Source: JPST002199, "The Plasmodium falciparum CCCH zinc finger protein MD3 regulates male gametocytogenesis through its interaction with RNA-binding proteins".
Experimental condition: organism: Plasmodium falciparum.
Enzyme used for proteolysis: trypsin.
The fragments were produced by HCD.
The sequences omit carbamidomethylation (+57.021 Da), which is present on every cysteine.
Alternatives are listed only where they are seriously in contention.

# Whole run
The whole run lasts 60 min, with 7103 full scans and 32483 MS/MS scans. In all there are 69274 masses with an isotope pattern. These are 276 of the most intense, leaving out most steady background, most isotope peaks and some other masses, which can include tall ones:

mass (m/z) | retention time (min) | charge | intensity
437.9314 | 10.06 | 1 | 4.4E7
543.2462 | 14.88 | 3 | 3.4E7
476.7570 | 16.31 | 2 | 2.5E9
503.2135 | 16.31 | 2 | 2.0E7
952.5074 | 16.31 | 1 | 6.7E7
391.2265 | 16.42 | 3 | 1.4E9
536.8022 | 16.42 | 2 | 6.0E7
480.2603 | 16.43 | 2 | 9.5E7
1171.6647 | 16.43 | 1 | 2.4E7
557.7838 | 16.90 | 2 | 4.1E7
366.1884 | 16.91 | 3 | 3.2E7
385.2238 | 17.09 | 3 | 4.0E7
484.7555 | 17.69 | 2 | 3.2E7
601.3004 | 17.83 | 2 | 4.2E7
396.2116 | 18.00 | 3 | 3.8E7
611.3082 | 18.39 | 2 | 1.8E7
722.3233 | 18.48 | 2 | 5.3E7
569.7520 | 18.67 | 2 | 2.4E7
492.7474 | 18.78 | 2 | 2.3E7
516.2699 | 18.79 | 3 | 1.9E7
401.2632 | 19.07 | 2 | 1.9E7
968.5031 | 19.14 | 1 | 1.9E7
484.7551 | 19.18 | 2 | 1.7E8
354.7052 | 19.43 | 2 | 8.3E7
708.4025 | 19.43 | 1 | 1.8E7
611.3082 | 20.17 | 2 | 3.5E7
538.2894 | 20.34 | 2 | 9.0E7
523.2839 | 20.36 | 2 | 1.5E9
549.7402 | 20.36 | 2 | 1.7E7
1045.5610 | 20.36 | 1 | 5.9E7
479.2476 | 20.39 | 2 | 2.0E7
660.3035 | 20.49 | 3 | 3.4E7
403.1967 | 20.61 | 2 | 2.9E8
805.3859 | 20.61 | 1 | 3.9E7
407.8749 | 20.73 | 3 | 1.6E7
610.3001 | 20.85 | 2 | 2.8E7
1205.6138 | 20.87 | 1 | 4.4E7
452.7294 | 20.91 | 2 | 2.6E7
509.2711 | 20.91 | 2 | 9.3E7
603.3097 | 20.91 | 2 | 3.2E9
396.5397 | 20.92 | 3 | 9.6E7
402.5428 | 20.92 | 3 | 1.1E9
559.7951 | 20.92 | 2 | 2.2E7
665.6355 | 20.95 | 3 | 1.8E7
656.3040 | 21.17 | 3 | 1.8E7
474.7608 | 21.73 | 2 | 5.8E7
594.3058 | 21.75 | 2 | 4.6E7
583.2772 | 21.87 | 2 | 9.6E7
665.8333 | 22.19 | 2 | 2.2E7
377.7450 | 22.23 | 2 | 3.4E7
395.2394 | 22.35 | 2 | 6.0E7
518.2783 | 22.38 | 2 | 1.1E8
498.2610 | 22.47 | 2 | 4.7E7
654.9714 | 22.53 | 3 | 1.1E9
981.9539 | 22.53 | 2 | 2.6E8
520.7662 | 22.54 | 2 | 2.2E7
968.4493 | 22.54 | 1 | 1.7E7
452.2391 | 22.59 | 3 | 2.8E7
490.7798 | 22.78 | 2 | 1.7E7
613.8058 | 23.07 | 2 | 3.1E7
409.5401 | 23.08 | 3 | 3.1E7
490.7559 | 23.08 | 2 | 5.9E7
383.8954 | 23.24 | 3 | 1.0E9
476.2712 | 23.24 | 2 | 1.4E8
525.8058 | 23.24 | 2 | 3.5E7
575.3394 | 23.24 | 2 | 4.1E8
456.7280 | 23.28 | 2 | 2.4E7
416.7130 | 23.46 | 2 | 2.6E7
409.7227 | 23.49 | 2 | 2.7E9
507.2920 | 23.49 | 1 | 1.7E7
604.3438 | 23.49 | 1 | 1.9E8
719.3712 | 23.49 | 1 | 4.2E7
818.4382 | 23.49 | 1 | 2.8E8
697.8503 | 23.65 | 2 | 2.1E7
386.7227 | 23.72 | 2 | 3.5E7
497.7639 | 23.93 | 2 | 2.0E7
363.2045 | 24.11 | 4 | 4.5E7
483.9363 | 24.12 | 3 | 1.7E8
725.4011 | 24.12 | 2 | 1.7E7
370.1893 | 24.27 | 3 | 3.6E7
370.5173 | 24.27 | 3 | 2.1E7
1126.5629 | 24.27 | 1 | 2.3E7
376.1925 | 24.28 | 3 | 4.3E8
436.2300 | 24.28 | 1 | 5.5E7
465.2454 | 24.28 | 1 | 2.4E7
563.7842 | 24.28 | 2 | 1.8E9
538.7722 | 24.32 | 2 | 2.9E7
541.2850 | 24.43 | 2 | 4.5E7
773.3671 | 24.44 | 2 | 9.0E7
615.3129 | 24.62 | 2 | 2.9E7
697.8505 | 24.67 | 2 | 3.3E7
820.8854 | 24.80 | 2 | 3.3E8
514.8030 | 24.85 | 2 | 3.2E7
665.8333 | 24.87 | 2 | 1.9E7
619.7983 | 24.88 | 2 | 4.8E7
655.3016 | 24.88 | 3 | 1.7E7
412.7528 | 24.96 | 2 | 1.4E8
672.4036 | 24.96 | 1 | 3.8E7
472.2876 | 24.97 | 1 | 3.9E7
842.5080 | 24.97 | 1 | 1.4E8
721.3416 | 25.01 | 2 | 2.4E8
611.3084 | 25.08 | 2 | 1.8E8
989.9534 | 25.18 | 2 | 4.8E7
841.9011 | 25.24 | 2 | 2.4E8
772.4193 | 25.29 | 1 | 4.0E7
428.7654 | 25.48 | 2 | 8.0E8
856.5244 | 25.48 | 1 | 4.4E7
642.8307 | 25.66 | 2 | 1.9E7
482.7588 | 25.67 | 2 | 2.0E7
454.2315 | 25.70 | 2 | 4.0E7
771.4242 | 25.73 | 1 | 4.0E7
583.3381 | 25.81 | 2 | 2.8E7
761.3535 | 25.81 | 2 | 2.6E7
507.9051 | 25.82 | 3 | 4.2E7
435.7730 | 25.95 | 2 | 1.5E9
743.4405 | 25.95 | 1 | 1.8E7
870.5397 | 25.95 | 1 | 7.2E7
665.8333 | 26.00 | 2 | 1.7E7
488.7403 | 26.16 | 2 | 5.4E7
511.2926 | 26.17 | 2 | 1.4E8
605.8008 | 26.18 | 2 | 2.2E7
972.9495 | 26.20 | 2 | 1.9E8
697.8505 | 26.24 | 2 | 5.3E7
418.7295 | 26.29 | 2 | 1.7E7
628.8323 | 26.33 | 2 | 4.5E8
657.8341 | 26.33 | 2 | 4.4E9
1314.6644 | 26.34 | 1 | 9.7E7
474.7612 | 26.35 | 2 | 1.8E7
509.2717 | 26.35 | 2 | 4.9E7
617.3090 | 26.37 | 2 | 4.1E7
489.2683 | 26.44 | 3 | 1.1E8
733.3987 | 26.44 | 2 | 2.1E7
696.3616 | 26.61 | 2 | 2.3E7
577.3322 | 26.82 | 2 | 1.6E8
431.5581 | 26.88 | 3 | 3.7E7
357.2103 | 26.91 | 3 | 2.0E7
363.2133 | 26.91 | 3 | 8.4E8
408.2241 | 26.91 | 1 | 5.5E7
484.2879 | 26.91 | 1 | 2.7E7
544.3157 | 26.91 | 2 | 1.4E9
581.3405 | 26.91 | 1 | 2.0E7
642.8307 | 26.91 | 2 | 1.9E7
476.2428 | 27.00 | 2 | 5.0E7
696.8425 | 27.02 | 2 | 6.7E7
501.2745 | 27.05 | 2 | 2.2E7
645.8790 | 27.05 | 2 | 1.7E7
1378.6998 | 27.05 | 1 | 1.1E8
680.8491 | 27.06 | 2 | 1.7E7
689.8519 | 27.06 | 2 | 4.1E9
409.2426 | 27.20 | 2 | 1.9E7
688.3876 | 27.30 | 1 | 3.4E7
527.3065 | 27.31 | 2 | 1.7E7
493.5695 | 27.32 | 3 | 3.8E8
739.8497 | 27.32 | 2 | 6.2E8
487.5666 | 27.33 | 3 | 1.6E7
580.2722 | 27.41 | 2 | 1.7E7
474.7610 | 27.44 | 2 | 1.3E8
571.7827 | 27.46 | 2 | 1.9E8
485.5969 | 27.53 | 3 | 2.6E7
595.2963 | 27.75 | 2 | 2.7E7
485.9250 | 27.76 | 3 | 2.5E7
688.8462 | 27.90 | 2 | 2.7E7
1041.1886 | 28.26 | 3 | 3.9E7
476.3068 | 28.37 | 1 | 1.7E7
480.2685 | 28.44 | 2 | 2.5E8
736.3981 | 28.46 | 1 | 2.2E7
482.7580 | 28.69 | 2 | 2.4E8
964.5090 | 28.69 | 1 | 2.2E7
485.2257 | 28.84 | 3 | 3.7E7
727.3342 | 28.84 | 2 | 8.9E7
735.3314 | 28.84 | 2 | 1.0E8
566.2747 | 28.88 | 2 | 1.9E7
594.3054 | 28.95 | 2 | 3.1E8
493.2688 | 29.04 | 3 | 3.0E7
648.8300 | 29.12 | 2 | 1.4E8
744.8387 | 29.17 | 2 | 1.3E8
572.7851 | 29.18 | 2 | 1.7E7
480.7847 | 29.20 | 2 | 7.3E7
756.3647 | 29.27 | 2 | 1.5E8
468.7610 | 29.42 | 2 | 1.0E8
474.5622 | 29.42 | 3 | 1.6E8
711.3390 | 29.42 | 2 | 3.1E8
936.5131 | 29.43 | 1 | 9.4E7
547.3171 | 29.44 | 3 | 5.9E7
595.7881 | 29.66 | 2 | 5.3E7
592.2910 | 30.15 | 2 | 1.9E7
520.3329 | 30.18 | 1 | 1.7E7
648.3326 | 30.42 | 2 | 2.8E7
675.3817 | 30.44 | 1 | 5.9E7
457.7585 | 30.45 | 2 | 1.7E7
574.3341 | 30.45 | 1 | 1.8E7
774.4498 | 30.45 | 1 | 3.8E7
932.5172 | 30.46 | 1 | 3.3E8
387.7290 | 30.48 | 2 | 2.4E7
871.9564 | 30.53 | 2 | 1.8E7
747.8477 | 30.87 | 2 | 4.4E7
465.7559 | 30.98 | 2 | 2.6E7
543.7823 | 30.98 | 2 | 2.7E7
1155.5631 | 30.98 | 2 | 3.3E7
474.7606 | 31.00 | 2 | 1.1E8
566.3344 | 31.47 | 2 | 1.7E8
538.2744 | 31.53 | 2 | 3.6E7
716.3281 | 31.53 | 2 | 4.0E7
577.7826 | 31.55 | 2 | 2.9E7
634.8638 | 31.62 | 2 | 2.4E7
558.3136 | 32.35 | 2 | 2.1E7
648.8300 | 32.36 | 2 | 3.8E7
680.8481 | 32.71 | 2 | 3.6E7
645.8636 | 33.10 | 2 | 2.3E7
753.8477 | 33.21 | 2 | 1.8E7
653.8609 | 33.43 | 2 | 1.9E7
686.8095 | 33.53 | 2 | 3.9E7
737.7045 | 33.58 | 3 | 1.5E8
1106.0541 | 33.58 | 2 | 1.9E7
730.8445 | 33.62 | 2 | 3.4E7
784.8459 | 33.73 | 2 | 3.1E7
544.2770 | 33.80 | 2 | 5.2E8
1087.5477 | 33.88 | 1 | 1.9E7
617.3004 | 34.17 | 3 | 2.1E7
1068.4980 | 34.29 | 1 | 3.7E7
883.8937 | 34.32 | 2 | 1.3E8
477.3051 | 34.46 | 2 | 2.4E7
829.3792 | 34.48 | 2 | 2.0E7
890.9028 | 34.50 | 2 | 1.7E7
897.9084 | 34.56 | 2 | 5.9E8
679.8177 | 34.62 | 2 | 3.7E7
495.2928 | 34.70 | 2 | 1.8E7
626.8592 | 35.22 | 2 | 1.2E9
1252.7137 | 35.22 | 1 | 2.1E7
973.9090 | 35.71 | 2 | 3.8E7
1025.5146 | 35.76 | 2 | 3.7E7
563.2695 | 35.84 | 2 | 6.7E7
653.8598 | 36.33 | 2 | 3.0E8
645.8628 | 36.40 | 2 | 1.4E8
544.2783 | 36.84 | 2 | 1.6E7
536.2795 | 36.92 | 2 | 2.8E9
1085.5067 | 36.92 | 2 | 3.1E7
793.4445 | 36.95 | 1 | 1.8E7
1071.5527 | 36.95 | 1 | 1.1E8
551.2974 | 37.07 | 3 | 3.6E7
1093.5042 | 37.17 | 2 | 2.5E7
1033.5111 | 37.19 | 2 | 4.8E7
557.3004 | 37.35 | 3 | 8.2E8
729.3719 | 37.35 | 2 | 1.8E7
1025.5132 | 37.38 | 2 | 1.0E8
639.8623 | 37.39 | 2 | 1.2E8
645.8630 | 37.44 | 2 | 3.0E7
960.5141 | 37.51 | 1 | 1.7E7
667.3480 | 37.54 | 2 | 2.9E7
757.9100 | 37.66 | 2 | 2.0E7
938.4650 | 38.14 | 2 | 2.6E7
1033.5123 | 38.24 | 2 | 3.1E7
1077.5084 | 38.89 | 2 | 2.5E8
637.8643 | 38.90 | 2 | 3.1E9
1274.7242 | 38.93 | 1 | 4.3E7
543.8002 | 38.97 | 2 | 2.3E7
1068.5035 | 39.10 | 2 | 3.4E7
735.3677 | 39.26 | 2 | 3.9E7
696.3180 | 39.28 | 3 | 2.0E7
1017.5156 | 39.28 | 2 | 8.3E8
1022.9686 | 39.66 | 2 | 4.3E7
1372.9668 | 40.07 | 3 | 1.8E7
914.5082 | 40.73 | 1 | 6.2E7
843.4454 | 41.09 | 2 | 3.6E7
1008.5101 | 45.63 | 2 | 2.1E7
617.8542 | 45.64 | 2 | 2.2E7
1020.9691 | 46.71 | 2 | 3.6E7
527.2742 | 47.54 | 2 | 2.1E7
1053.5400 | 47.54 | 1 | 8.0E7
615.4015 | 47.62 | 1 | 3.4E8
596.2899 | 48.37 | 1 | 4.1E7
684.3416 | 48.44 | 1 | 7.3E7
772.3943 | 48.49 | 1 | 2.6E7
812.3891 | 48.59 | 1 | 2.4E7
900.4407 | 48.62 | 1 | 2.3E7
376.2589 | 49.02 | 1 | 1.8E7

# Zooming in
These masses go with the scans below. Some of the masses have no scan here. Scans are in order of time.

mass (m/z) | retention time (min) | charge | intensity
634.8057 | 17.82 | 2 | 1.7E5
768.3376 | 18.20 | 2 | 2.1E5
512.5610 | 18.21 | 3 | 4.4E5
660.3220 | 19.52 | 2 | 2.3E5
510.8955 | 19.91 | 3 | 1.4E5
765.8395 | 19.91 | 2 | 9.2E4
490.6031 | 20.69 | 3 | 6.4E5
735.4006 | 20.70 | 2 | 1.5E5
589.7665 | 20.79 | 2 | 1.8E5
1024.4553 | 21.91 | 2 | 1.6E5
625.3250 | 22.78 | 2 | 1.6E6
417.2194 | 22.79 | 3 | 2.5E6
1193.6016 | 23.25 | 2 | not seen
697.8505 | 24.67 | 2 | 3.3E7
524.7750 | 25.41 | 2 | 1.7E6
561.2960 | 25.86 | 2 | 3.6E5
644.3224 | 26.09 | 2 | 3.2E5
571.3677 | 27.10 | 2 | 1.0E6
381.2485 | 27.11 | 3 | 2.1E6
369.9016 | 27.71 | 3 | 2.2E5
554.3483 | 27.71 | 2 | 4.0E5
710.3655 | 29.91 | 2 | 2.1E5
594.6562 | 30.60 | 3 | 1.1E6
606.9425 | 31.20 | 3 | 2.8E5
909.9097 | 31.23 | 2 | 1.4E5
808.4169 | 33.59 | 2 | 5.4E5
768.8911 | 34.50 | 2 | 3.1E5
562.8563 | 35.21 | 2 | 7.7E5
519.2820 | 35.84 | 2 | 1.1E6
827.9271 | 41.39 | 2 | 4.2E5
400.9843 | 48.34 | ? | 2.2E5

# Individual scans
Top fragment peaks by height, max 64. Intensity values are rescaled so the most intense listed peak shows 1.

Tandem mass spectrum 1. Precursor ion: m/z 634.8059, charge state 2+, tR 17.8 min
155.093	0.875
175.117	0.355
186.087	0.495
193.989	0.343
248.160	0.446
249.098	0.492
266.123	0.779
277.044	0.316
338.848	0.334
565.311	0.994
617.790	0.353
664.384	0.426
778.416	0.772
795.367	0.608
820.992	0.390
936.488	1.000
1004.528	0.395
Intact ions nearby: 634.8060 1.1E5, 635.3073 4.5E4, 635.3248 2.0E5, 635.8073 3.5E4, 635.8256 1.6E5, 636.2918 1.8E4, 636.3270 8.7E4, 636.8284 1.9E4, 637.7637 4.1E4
Proposed peptide: ANM[Oxidation]GTNVYVQR
Assignment confidence: 0.99
Fragment matches: {"936.488": "y8", "565.311": "y4", "778.416": "y6", "186.087": "b2", "664.384": "y5", "175.117": "y1"}

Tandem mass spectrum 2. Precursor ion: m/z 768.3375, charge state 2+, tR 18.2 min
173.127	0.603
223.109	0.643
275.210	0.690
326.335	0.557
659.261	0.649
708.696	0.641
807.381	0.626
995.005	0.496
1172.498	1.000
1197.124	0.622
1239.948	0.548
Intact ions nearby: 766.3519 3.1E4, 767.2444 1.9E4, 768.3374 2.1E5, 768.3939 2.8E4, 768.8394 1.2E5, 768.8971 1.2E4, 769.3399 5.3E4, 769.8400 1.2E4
Proposed peptide: ISYDSYCEQDKK
Assignment confidence: 0.90
Fragment matches: {"1172.498": "y9", "275.210": "y2", "807.381": "y6", "173.127": "a2"}

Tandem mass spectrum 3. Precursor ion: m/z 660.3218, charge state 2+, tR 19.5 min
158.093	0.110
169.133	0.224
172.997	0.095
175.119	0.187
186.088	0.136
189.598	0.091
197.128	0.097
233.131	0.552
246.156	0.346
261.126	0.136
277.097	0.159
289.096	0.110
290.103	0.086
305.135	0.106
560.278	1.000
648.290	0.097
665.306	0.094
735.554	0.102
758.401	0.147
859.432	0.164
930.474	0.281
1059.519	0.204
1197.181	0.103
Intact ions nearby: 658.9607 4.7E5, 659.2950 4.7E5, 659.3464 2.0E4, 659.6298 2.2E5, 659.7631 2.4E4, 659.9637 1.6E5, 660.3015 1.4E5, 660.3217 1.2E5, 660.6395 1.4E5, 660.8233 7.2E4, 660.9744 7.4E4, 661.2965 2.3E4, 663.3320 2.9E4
Proposed peptide: M[Oxidation]IEATLNQNNR
Assignment confidence: 0.99
Fragment matches: {"233.131": "a2", "930.474": "y8", "1059.519": "y9", "175.119": "y1", "859.432": "y7", "758.401": "y6", "261.126": "b2", "158.093": "y1-NH3", "197.128": "b2-CH4SO"}

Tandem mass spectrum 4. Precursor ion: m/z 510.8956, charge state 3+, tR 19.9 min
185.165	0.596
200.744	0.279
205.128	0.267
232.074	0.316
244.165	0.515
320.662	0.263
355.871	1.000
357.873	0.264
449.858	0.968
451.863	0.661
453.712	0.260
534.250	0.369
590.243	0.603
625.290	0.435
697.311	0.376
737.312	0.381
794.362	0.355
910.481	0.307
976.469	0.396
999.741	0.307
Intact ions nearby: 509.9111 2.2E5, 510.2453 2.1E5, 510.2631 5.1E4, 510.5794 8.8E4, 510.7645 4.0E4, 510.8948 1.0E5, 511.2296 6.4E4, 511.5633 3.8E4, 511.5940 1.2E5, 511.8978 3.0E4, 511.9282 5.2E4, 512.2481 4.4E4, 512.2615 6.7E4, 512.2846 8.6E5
Proposed peptide: KSGDSDFPYSDANK
Assignment confidence: 0.90
Fragment matches: {"590.243": "b6", "737.312": "b7", "697.311": "y6", "534.250": "y5", "794.362": "y7"}

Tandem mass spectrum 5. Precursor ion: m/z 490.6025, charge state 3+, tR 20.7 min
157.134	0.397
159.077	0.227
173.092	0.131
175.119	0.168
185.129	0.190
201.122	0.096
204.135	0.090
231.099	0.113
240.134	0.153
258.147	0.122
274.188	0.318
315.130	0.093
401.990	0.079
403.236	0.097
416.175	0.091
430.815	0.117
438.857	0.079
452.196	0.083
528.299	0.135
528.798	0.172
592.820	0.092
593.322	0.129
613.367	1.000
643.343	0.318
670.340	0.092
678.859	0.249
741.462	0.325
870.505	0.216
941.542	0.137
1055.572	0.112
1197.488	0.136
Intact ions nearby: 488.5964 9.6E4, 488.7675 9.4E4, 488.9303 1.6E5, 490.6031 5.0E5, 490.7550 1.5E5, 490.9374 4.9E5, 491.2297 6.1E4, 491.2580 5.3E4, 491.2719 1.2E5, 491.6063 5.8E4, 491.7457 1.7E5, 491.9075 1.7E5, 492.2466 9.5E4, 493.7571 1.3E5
Proposed peptide: IATENAEKPIEVR
Assignment confidence: 0.99
Fragment matches: {"613.367": "y5", "157.134": "a2", "741.462": "y6", "643.343": "y11^2", "274.188": "y2", "678.859": "y12^2", "870.505": "y7", "185.129": "b2", "528.798": "y9^2 iso1", "175.119": "y1", "240.134": "internal EK-H2O", "941.542": "y8", "528.299": "y9^2", "173.092": "internal AT", "593.322": "y10^2 iso1", "258.147": "internal EK", "231.099": "internal TE", "315.130": "internal ENA", "592.820": "y10^2", "416.175": "internal ATEN"}

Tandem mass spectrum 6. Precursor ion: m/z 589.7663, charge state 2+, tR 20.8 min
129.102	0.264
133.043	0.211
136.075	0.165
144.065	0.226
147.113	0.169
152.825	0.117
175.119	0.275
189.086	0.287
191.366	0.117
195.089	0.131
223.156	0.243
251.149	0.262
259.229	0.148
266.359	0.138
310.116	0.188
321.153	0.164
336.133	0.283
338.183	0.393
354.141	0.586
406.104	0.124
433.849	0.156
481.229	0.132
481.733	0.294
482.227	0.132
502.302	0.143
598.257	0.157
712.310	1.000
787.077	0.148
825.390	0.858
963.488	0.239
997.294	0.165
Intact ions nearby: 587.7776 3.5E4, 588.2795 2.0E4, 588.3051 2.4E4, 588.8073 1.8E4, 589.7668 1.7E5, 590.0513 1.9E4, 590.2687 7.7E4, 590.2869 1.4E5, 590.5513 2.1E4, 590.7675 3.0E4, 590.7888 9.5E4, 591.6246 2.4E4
Proposed peptide: DTHINMEYR
Assignment confidence: 0.99
Fragment matches: {"712.310": "b6", "825.390": "y6", "354.141": "b3", "338.183": "y2", "481.733": "y7^2", "189.086": "a2", "336.133": "b3-H2O", "175.119": "y1", "251.149": "internal HI", "223.156": "internal HI-CO", "136.075": "Imm-Y", "321.153": "y2-NH3"}

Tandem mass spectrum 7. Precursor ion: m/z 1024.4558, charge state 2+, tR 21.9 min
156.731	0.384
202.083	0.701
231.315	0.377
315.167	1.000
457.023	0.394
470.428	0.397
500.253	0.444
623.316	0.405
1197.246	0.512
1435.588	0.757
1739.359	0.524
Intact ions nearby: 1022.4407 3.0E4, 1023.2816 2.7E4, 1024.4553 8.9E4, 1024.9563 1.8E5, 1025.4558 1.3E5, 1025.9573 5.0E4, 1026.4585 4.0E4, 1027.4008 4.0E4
Proposed peptide: NSLANINNNNNMNNMNNK
Assignment confidence: 0.60
Fragment matches: {"315.167": "b3", "1435.588": "y12", "202.083": "b2", "500.253": "b5"}

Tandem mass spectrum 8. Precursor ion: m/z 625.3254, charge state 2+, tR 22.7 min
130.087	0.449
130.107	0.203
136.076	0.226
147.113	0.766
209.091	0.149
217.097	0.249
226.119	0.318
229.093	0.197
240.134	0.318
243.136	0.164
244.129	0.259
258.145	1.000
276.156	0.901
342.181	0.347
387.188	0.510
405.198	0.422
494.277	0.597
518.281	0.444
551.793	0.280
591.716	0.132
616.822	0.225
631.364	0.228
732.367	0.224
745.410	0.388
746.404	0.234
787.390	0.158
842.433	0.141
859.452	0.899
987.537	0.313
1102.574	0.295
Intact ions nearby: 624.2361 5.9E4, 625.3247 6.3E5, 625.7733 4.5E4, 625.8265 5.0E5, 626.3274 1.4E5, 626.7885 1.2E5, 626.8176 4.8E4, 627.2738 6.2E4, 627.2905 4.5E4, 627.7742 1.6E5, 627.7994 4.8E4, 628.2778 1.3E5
Proposed peptide: FDKNNILEEK
Assignment confidence: 0.99
Fragment matches: {"258.145": "y2-H2O", "276.156": "y2", "859.452": "y7", "147.113": "y1", "494.277": "y8^2", "387.188": "y3-H2O", "130.087": "y1-NH3", "518.281": "y4", "405.198": "y3", "745.410": "y6", "1102.574": "y9", "551.793": "y9^2", "244.129": "internal DK", "631.364": "y5", "732.367": "b6", "229.093": "internal NN", "243.136": "internal LE", "842.433": "y7-NH3"}

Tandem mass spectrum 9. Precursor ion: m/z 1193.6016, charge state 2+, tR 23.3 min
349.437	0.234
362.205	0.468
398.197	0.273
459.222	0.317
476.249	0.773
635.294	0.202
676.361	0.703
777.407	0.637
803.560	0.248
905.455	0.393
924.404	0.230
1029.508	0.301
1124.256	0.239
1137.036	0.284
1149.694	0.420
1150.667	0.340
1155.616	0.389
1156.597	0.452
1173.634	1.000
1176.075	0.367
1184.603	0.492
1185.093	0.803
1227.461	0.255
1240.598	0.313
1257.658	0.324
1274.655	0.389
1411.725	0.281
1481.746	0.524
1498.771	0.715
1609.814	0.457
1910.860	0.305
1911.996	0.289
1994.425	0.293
Proposed peptide: IGASSASNSLSHQQLQTSINNTK
Assignment confidence: 0.90
Fragment matches: {"1185.093": "precursor-NH3^2", "476.249": "y4", "1498.771": "y13", "676.361": "y6", "777.407": "y7", "1481.746": "b15", "1184.603": "precursor-H2O^2", "362.205": "y3", "1609.814": "b16", "905.455": "y8", "1274.655": "y11", "1257.658": "y11-NH3", "459.222": "y4-NH3", "1240.598": "b13", "1029.508": "y19^2", "1411.725": "y12", "398.197": "b5-H2O"}

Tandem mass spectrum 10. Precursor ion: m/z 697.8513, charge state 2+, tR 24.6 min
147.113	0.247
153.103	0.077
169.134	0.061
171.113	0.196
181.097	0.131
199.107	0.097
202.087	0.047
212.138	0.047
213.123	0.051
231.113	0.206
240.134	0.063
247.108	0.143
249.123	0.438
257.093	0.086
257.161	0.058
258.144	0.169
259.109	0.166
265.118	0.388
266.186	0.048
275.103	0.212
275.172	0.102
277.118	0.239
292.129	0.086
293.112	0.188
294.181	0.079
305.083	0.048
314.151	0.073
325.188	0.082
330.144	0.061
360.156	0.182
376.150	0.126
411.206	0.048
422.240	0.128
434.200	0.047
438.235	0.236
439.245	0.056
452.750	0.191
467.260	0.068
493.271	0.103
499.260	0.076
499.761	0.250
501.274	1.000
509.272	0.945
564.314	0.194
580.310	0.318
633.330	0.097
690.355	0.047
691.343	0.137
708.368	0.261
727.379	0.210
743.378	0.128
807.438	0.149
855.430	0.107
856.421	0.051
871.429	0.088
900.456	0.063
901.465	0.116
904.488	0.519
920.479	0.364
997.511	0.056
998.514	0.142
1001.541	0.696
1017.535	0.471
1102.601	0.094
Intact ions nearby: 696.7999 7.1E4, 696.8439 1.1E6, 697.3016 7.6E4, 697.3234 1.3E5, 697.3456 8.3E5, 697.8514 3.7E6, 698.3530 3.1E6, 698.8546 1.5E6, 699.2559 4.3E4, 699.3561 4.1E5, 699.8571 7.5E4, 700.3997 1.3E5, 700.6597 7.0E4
Proposed peptide: no reliable match

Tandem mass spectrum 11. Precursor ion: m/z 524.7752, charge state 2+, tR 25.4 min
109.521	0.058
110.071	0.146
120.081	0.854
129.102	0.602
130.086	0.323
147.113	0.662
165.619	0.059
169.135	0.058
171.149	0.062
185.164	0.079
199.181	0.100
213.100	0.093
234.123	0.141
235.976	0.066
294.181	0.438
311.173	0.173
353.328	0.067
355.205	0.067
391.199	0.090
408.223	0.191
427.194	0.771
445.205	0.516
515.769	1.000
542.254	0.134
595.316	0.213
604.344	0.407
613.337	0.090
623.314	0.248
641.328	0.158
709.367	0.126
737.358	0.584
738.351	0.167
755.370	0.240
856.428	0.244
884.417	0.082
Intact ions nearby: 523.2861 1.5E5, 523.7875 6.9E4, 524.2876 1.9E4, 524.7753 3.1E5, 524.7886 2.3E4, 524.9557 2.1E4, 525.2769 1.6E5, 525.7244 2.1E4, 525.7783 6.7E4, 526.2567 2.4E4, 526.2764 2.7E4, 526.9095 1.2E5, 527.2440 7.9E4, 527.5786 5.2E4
Proposed peptide: not identified

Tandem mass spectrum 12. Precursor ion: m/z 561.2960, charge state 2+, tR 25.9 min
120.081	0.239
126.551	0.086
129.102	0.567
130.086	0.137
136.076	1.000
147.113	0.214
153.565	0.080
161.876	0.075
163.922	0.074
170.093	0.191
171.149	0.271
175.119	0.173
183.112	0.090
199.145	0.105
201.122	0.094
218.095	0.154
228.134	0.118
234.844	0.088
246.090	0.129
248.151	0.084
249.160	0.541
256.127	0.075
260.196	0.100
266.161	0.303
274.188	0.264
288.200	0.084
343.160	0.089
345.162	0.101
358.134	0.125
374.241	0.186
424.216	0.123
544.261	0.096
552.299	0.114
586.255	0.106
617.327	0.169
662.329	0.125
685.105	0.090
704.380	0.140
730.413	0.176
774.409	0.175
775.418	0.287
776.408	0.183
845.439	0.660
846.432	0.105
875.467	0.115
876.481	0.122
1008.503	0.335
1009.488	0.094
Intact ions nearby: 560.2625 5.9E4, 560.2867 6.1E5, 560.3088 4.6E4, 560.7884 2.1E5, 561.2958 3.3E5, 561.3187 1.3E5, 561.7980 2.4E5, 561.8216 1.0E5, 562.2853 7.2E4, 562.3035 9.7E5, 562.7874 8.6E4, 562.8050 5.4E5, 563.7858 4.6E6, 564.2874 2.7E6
Proposed peptide: IYDINENIK
Assignment confidence: 0.99
Fragment matches: {"136.076": "Imm-Y", "845.439": "y7", "129.102": "y1-H2O", "249.160": "a2", "1008.503": "y8", "147.113": "y1", "374.241": "y3", "730.413": "y6", "617.327": "y5", "130.086": "y1-NH3", "358.134": "internal NEN", "228.134": "internal IN", "260.196": "y2", "343.160": "internal DIN"}

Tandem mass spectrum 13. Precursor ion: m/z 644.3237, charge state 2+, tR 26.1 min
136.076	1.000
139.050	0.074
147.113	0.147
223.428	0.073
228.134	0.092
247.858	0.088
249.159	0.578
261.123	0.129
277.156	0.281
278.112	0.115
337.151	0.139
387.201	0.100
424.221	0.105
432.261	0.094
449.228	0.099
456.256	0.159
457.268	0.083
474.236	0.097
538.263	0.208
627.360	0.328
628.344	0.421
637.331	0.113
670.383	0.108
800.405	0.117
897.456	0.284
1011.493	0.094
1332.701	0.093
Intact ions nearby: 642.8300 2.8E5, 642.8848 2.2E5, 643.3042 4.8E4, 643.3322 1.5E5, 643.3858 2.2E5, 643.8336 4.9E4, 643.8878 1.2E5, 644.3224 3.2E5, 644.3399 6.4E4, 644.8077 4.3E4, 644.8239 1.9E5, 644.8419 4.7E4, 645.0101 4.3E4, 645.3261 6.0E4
Proposed peptide: YLNPYVNYNK
Assignment confidence: 0.99
Fragment matches: {"136.076": "Imm-Y", "249.159": "a2", "897.456": "y7", "277.156": "b2", "538.263": "y4", "147.113": "y1", "261.123": "internal PY", "800.405": "y6", "278.112": "internal NY", "637.331": "y5", "424.221": "y3", "449.228": "y7^2", "474.236": "internal NPYV", "1011.493": "y8", "228.134": "internal LN"}

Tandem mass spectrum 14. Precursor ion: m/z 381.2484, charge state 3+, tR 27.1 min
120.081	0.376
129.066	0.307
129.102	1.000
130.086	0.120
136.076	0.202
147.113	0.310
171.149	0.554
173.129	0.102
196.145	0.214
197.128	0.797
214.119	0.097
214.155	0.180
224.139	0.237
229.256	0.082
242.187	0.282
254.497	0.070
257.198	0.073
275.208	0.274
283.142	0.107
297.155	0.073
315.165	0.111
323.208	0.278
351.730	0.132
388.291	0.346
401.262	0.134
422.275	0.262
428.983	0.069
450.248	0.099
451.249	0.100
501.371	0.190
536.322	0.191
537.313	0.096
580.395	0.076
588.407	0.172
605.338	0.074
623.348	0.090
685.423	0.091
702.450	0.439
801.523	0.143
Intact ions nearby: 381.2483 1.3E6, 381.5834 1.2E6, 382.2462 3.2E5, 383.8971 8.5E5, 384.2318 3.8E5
Proposed peptide: QIVVNSILKK
Assignment confidence: 0.99
Fragment matches: {"129.102": "y1-H2O", "702.450": "y6", "388.291": "y3", "147.113": "y1", "242.187": "internal LK", "323.208": "b3-H2O", "275.208": "y2", "422.275": "b4-H2O", "224.139": "b2-H2O", "536.322": "b5-H2O", "501.371": "y4", "214.155": "a2", "588.407": "y5", "801.523": "y7", "401.262": "y7^2", "351.730": "y6^2", "130.086": "y1-NH3", "315.165": "internal NSI", "214.119": "internal VN", "685.423": "y6-NH3", "623.348": "b6-H2O", "257.198": "y2-H2O", "297.155": "internal NSI-H2O"}

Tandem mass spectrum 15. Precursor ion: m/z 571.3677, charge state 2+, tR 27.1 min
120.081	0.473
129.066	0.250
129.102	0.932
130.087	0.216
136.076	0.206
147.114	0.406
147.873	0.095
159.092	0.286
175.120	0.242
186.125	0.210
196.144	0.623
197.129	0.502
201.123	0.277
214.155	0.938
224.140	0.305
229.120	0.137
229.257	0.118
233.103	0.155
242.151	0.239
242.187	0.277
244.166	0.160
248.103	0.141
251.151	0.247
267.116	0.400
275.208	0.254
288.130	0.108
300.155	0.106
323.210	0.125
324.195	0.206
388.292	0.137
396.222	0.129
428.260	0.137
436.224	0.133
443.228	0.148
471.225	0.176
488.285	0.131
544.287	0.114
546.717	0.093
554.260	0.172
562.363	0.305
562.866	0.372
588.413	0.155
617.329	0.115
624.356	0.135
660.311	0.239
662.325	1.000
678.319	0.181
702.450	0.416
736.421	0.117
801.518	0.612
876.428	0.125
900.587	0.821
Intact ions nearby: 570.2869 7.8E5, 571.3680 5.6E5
The same neutral mass as scan 14, at another charge and at about the same time. Shared peaks include scan 14's y1, y2, y3, y5, y6 and y7.
Proposed peptide: QIVVNSILKK
Assignment confidence: 0.99
Fragment matches: {"214.155": "a2", "129.102": "y1-H2O", "900.587": "y8", "801.518": "y7", "702.450": "y6", "147.114": "y1", "562.866": "precursor-NH3^2", "224.140": "b2-H2O", "562.363": "precursor-H2O^2", "275.208": "y2", "242.151": "b2", "130.087": "y1-NH3", "324.195": "b3-NH3", "588.413": "y5", "388.292": "y3", "323.210": "b3-H2O"}

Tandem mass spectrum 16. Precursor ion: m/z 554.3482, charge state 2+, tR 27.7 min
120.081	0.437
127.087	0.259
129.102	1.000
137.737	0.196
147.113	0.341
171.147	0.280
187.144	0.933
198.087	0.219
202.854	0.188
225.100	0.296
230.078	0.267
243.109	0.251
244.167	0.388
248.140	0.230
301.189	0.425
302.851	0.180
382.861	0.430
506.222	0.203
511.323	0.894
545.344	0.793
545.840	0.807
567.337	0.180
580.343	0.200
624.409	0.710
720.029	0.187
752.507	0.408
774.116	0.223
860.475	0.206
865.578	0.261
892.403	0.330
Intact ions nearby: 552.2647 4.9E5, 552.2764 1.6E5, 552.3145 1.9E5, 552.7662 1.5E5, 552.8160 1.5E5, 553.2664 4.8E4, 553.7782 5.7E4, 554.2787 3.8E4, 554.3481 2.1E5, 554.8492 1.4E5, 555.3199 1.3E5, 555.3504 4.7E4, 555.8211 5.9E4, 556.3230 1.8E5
Proposed peptide: QNIKLPLGPK
Assignment confidence: 0.99
Fragment matches: {"129.102": "y1-H2O", "511.323": "y5", "545.840": "precursor-NH3^2", "545.344": "precursor-H2O^2", "624.409": "y6", "301.189": "y3", "752.507": "y7", "244.167": "y2", "147.113": "y1", "225.100": "b2-H2O", "865.578": "y8", "243.109": "b2", "580.343": "b5-NH3"}

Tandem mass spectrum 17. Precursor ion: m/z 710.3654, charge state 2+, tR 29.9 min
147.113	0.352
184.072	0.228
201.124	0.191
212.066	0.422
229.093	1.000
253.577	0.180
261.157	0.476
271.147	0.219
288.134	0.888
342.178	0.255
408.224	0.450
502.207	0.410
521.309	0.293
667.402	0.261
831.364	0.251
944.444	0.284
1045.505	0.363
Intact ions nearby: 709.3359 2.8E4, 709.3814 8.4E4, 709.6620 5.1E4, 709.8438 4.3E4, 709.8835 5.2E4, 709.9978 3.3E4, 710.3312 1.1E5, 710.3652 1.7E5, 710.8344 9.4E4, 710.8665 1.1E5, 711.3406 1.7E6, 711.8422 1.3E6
Proposed peptide: NNINDTNIIFNK
Assignment confidence: 0.99
Fragment matches: {"229.093": "b2", "261.157": "y2", "408.224": "y3", "212.066": "b2-NH3", "147.113": "y1", "521.309": "y4", "342.178": "b3"}

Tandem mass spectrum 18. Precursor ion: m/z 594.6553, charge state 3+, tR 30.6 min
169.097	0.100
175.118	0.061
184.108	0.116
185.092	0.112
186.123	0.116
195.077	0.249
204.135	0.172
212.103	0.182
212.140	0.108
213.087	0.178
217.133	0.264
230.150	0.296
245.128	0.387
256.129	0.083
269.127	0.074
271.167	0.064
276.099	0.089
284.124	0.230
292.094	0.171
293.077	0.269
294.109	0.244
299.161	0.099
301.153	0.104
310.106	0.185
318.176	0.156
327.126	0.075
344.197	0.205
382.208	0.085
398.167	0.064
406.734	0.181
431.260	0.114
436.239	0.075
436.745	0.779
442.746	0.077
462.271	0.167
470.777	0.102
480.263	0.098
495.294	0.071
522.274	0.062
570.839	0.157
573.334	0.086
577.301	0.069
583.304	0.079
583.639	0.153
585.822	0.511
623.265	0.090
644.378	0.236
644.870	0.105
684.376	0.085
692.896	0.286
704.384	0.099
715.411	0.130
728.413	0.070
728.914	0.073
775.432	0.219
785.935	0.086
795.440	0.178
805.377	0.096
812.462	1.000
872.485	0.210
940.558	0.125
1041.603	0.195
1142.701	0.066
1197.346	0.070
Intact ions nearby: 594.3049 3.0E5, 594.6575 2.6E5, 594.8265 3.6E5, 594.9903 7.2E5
Proposed peptide: NPDAPFVTKPGNILNGK
Assignment confidence: 0.99
Fragment matches: {"812.462": "y8", "245.128": "internal PF", "230.150": "internal TK", "692.896": "y13^2", "217.133": "internal PF-CO", "195.077": "b2-NH3", "644.378": "y12^2", "284.124": "internal PDA", "344.197": "internal PFV", "1041.603": "y10", "310.106": "b3-NH3", "212.103": "b2", "406.734": "y8^2", "213.087": "internal PD", "795.440": "y8-NH3", "204.135": "y2", "462.271": "y9-NH3^2", "570.839": "y11^2", "318.176": "y3", "715.411": "y7", "940.558": "y9", "186.123": "y2-H2O", "184.108": "a2", "431.260": "y4", "185.092": "internal PD-CO", "212.140": "internal TK-H2O", "301.153": "y3-NH3", "470.777": "y9^2", "169.097": "internal AP", "785.935": "y15^2", "573.334": "internal PFVTK", "684.376": "y13-NH3^2", "382.208": "internal PGNI", "327.126": "b3", "728.914": "y14^2 iso1", "495.294": "internal PGNIL", "728.413": "y14^2", "398.167": "b4"}

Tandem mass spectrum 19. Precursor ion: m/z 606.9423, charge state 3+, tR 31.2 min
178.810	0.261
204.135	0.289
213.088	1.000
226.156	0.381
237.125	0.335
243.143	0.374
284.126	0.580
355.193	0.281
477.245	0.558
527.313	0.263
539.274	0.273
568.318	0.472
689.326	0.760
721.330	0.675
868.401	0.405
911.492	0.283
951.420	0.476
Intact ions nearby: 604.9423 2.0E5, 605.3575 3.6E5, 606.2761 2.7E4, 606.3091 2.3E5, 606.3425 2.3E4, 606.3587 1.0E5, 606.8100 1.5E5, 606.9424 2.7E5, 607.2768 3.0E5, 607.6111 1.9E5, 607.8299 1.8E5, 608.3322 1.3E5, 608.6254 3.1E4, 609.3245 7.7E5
Proposed peptide: NKFSPDFDFNTNNMK
Assignment confidence: 0.90
Fragment matches: {"213.088": "internal PD", "689.326": "b6", "721.330": "y6", "477.245": "b4", "951.420": "b8", "868.401": "y7", "243.143": "b2"}

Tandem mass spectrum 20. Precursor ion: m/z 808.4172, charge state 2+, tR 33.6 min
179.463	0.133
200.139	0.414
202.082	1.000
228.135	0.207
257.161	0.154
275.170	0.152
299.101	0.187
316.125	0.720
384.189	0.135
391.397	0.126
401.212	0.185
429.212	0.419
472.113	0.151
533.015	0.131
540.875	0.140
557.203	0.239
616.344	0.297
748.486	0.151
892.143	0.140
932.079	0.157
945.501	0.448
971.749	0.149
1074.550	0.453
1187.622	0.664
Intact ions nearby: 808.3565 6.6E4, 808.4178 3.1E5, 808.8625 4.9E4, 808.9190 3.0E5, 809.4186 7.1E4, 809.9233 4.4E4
Proposed peptide: SNNILESEINNIQK
Assignment confidence: 0.99
Fragment matches: {"202.082": "b2", "316.125": "b3", "1187.622": "y10", "1074.550": "y9", "945.501": "y8", "429.212": "b4", "200.139": "internal NI-CO", "616.344": "y5", "228.135": "internal NI", "299.101": "b3-NH3", "401.212": "a4", "257.161": "y2-H2O", "275.170": "y2"}

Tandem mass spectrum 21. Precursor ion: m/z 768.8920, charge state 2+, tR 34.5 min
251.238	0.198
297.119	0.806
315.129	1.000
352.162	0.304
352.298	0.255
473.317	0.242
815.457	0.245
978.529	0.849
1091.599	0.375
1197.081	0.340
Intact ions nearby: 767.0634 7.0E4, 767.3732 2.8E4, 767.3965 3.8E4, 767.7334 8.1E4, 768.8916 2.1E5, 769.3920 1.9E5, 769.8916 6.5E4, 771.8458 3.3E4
Proposed peptide: EANMLYENVNVLK
Assignment confidence: 0.90
Fragment matches: {"315.129": "b3", "978.529": "y8", "297.119": "b3-H2O", "1091.599": "y9", "815.457": "y7", "473.317": "y4"}

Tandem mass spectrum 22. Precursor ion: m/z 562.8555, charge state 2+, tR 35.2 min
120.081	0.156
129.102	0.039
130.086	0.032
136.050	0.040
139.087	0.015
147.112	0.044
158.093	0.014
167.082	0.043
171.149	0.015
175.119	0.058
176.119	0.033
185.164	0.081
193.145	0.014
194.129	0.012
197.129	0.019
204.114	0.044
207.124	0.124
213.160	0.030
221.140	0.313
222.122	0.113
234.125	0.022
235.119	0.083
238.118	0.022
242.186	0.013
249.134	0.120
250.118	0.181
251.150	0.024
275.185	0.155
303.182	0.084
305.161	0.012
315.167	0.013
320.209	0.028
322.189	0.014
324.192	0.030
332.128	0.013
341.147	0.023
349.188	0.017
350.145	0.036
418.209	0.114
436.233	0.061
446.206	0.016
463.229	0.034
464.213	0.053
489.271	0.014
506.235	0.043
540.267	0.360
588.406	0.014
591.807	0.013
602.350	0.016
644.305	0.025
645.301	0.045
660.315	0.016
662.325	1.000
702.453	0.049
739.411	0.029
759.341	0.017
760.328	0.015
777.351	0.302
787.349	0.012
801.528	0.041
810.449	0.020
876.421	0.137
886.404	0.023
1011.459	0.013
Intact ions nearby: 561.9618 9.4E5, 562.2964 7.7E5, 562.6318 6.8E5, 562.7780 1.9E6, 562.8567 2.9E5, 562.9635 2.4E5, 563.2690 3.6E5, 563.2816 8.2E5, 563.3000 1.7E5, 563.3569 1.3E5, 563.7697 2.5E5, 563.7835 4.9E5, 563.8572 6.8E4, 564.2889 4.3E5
Relative to scan 15, the neutral mass is about 17.02 Da lighter. Shared peaks include that scan's y1, y5, y6 and y7.
Proposed peptide: [Gln->pyro-Glu]-QIVVNSILKK
Assignment confidence: 0.90
Fragment matches: {"702.453": "y6", "147.112": "y1", "801.528": "y7", "129.102": "y1-H2O", "130.086": "y1-NH3", "324.192": "b3", "197.129": "a2", "588.406": "y5"}

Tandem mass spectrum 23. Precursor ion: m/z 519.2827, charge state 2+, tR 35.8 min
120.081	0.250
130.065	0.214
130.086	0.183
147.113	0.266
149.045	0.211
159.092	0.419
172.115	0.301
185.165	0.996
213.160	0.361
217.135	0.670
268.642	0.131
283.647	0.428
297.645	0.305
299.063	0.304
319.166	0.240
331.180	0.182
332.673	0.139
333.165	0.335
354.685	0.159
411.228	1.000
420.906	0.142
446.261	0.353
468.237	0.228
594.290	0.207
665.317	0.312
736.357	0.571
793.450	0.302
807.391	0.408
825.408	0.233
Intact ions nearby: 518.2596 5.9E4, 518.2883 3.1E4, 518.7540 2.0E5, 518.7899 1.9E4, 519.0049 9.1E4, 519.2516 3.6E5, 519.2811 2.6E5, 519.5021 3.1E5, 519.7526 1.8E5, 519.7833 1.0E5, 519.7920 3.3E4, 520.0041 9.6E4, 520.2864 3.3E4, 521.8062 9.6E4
Proposed peptide: none found

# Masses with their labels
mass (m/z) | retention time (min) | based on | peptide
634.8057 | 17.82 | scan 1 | ANM[Oxidation]GTNVYVQR
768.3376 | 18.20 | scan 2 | ISYDSYCEQDKK
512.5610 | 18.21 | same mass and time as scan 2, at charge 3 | ISYDSYCEQDKK
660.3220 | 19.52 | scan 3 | M[Oxidation]IEATLNQNNR
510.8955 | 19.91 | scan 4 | KSGDSDFPYSDANK
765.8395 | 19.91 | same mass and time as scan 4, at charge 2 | KSGDSDFPYSDANK
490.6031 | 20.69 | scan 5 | IATENAEKPIEVR
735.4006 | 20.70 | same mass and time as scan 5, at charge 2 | IATENAEKPIEVR
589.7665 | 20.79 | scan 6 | DTHINMEYR
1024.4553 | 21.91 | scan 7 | NSLANINNNNNMNNMNNK (uncertain)
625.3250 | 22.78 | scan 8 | FDKNNILEEK
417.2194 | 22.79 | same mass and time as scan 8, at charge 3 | FDKNNILEEK
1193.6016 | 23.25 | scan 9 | IGASSASNSLSHQQLQTSINNTK
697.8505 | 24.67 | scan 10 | unknown
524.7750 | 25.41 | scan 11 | unknown
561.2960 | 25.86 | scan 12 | IYDINENIK
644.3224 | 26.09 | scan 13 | YLNPYVNYNK
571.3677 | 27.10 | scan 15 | QIVVNSILKK
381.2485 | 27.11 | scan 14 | QIVVNSILKK
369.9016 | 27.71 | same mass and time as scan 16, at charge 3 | QNIKLPLGPK
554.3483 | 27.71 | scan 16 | QNIKLPLGPK
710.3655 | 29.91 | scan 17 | NNINDTNIIFNK
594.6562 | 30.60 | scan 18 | NPDAPFVTKPGNILNGK
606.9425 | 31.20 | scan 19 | NKFSPDFDFNTNNMK
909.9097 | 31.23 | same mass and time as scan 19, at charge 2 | NKFSPDFDFNTNNMK
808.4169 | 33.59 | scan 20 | SNNILESEINNIQK
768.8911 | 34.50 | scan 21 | EANMLYENVNVLK
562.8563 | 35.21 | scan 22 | [Gln->pyro-Glu]-QIVVNSILKK
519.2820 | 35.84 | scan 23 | unknown
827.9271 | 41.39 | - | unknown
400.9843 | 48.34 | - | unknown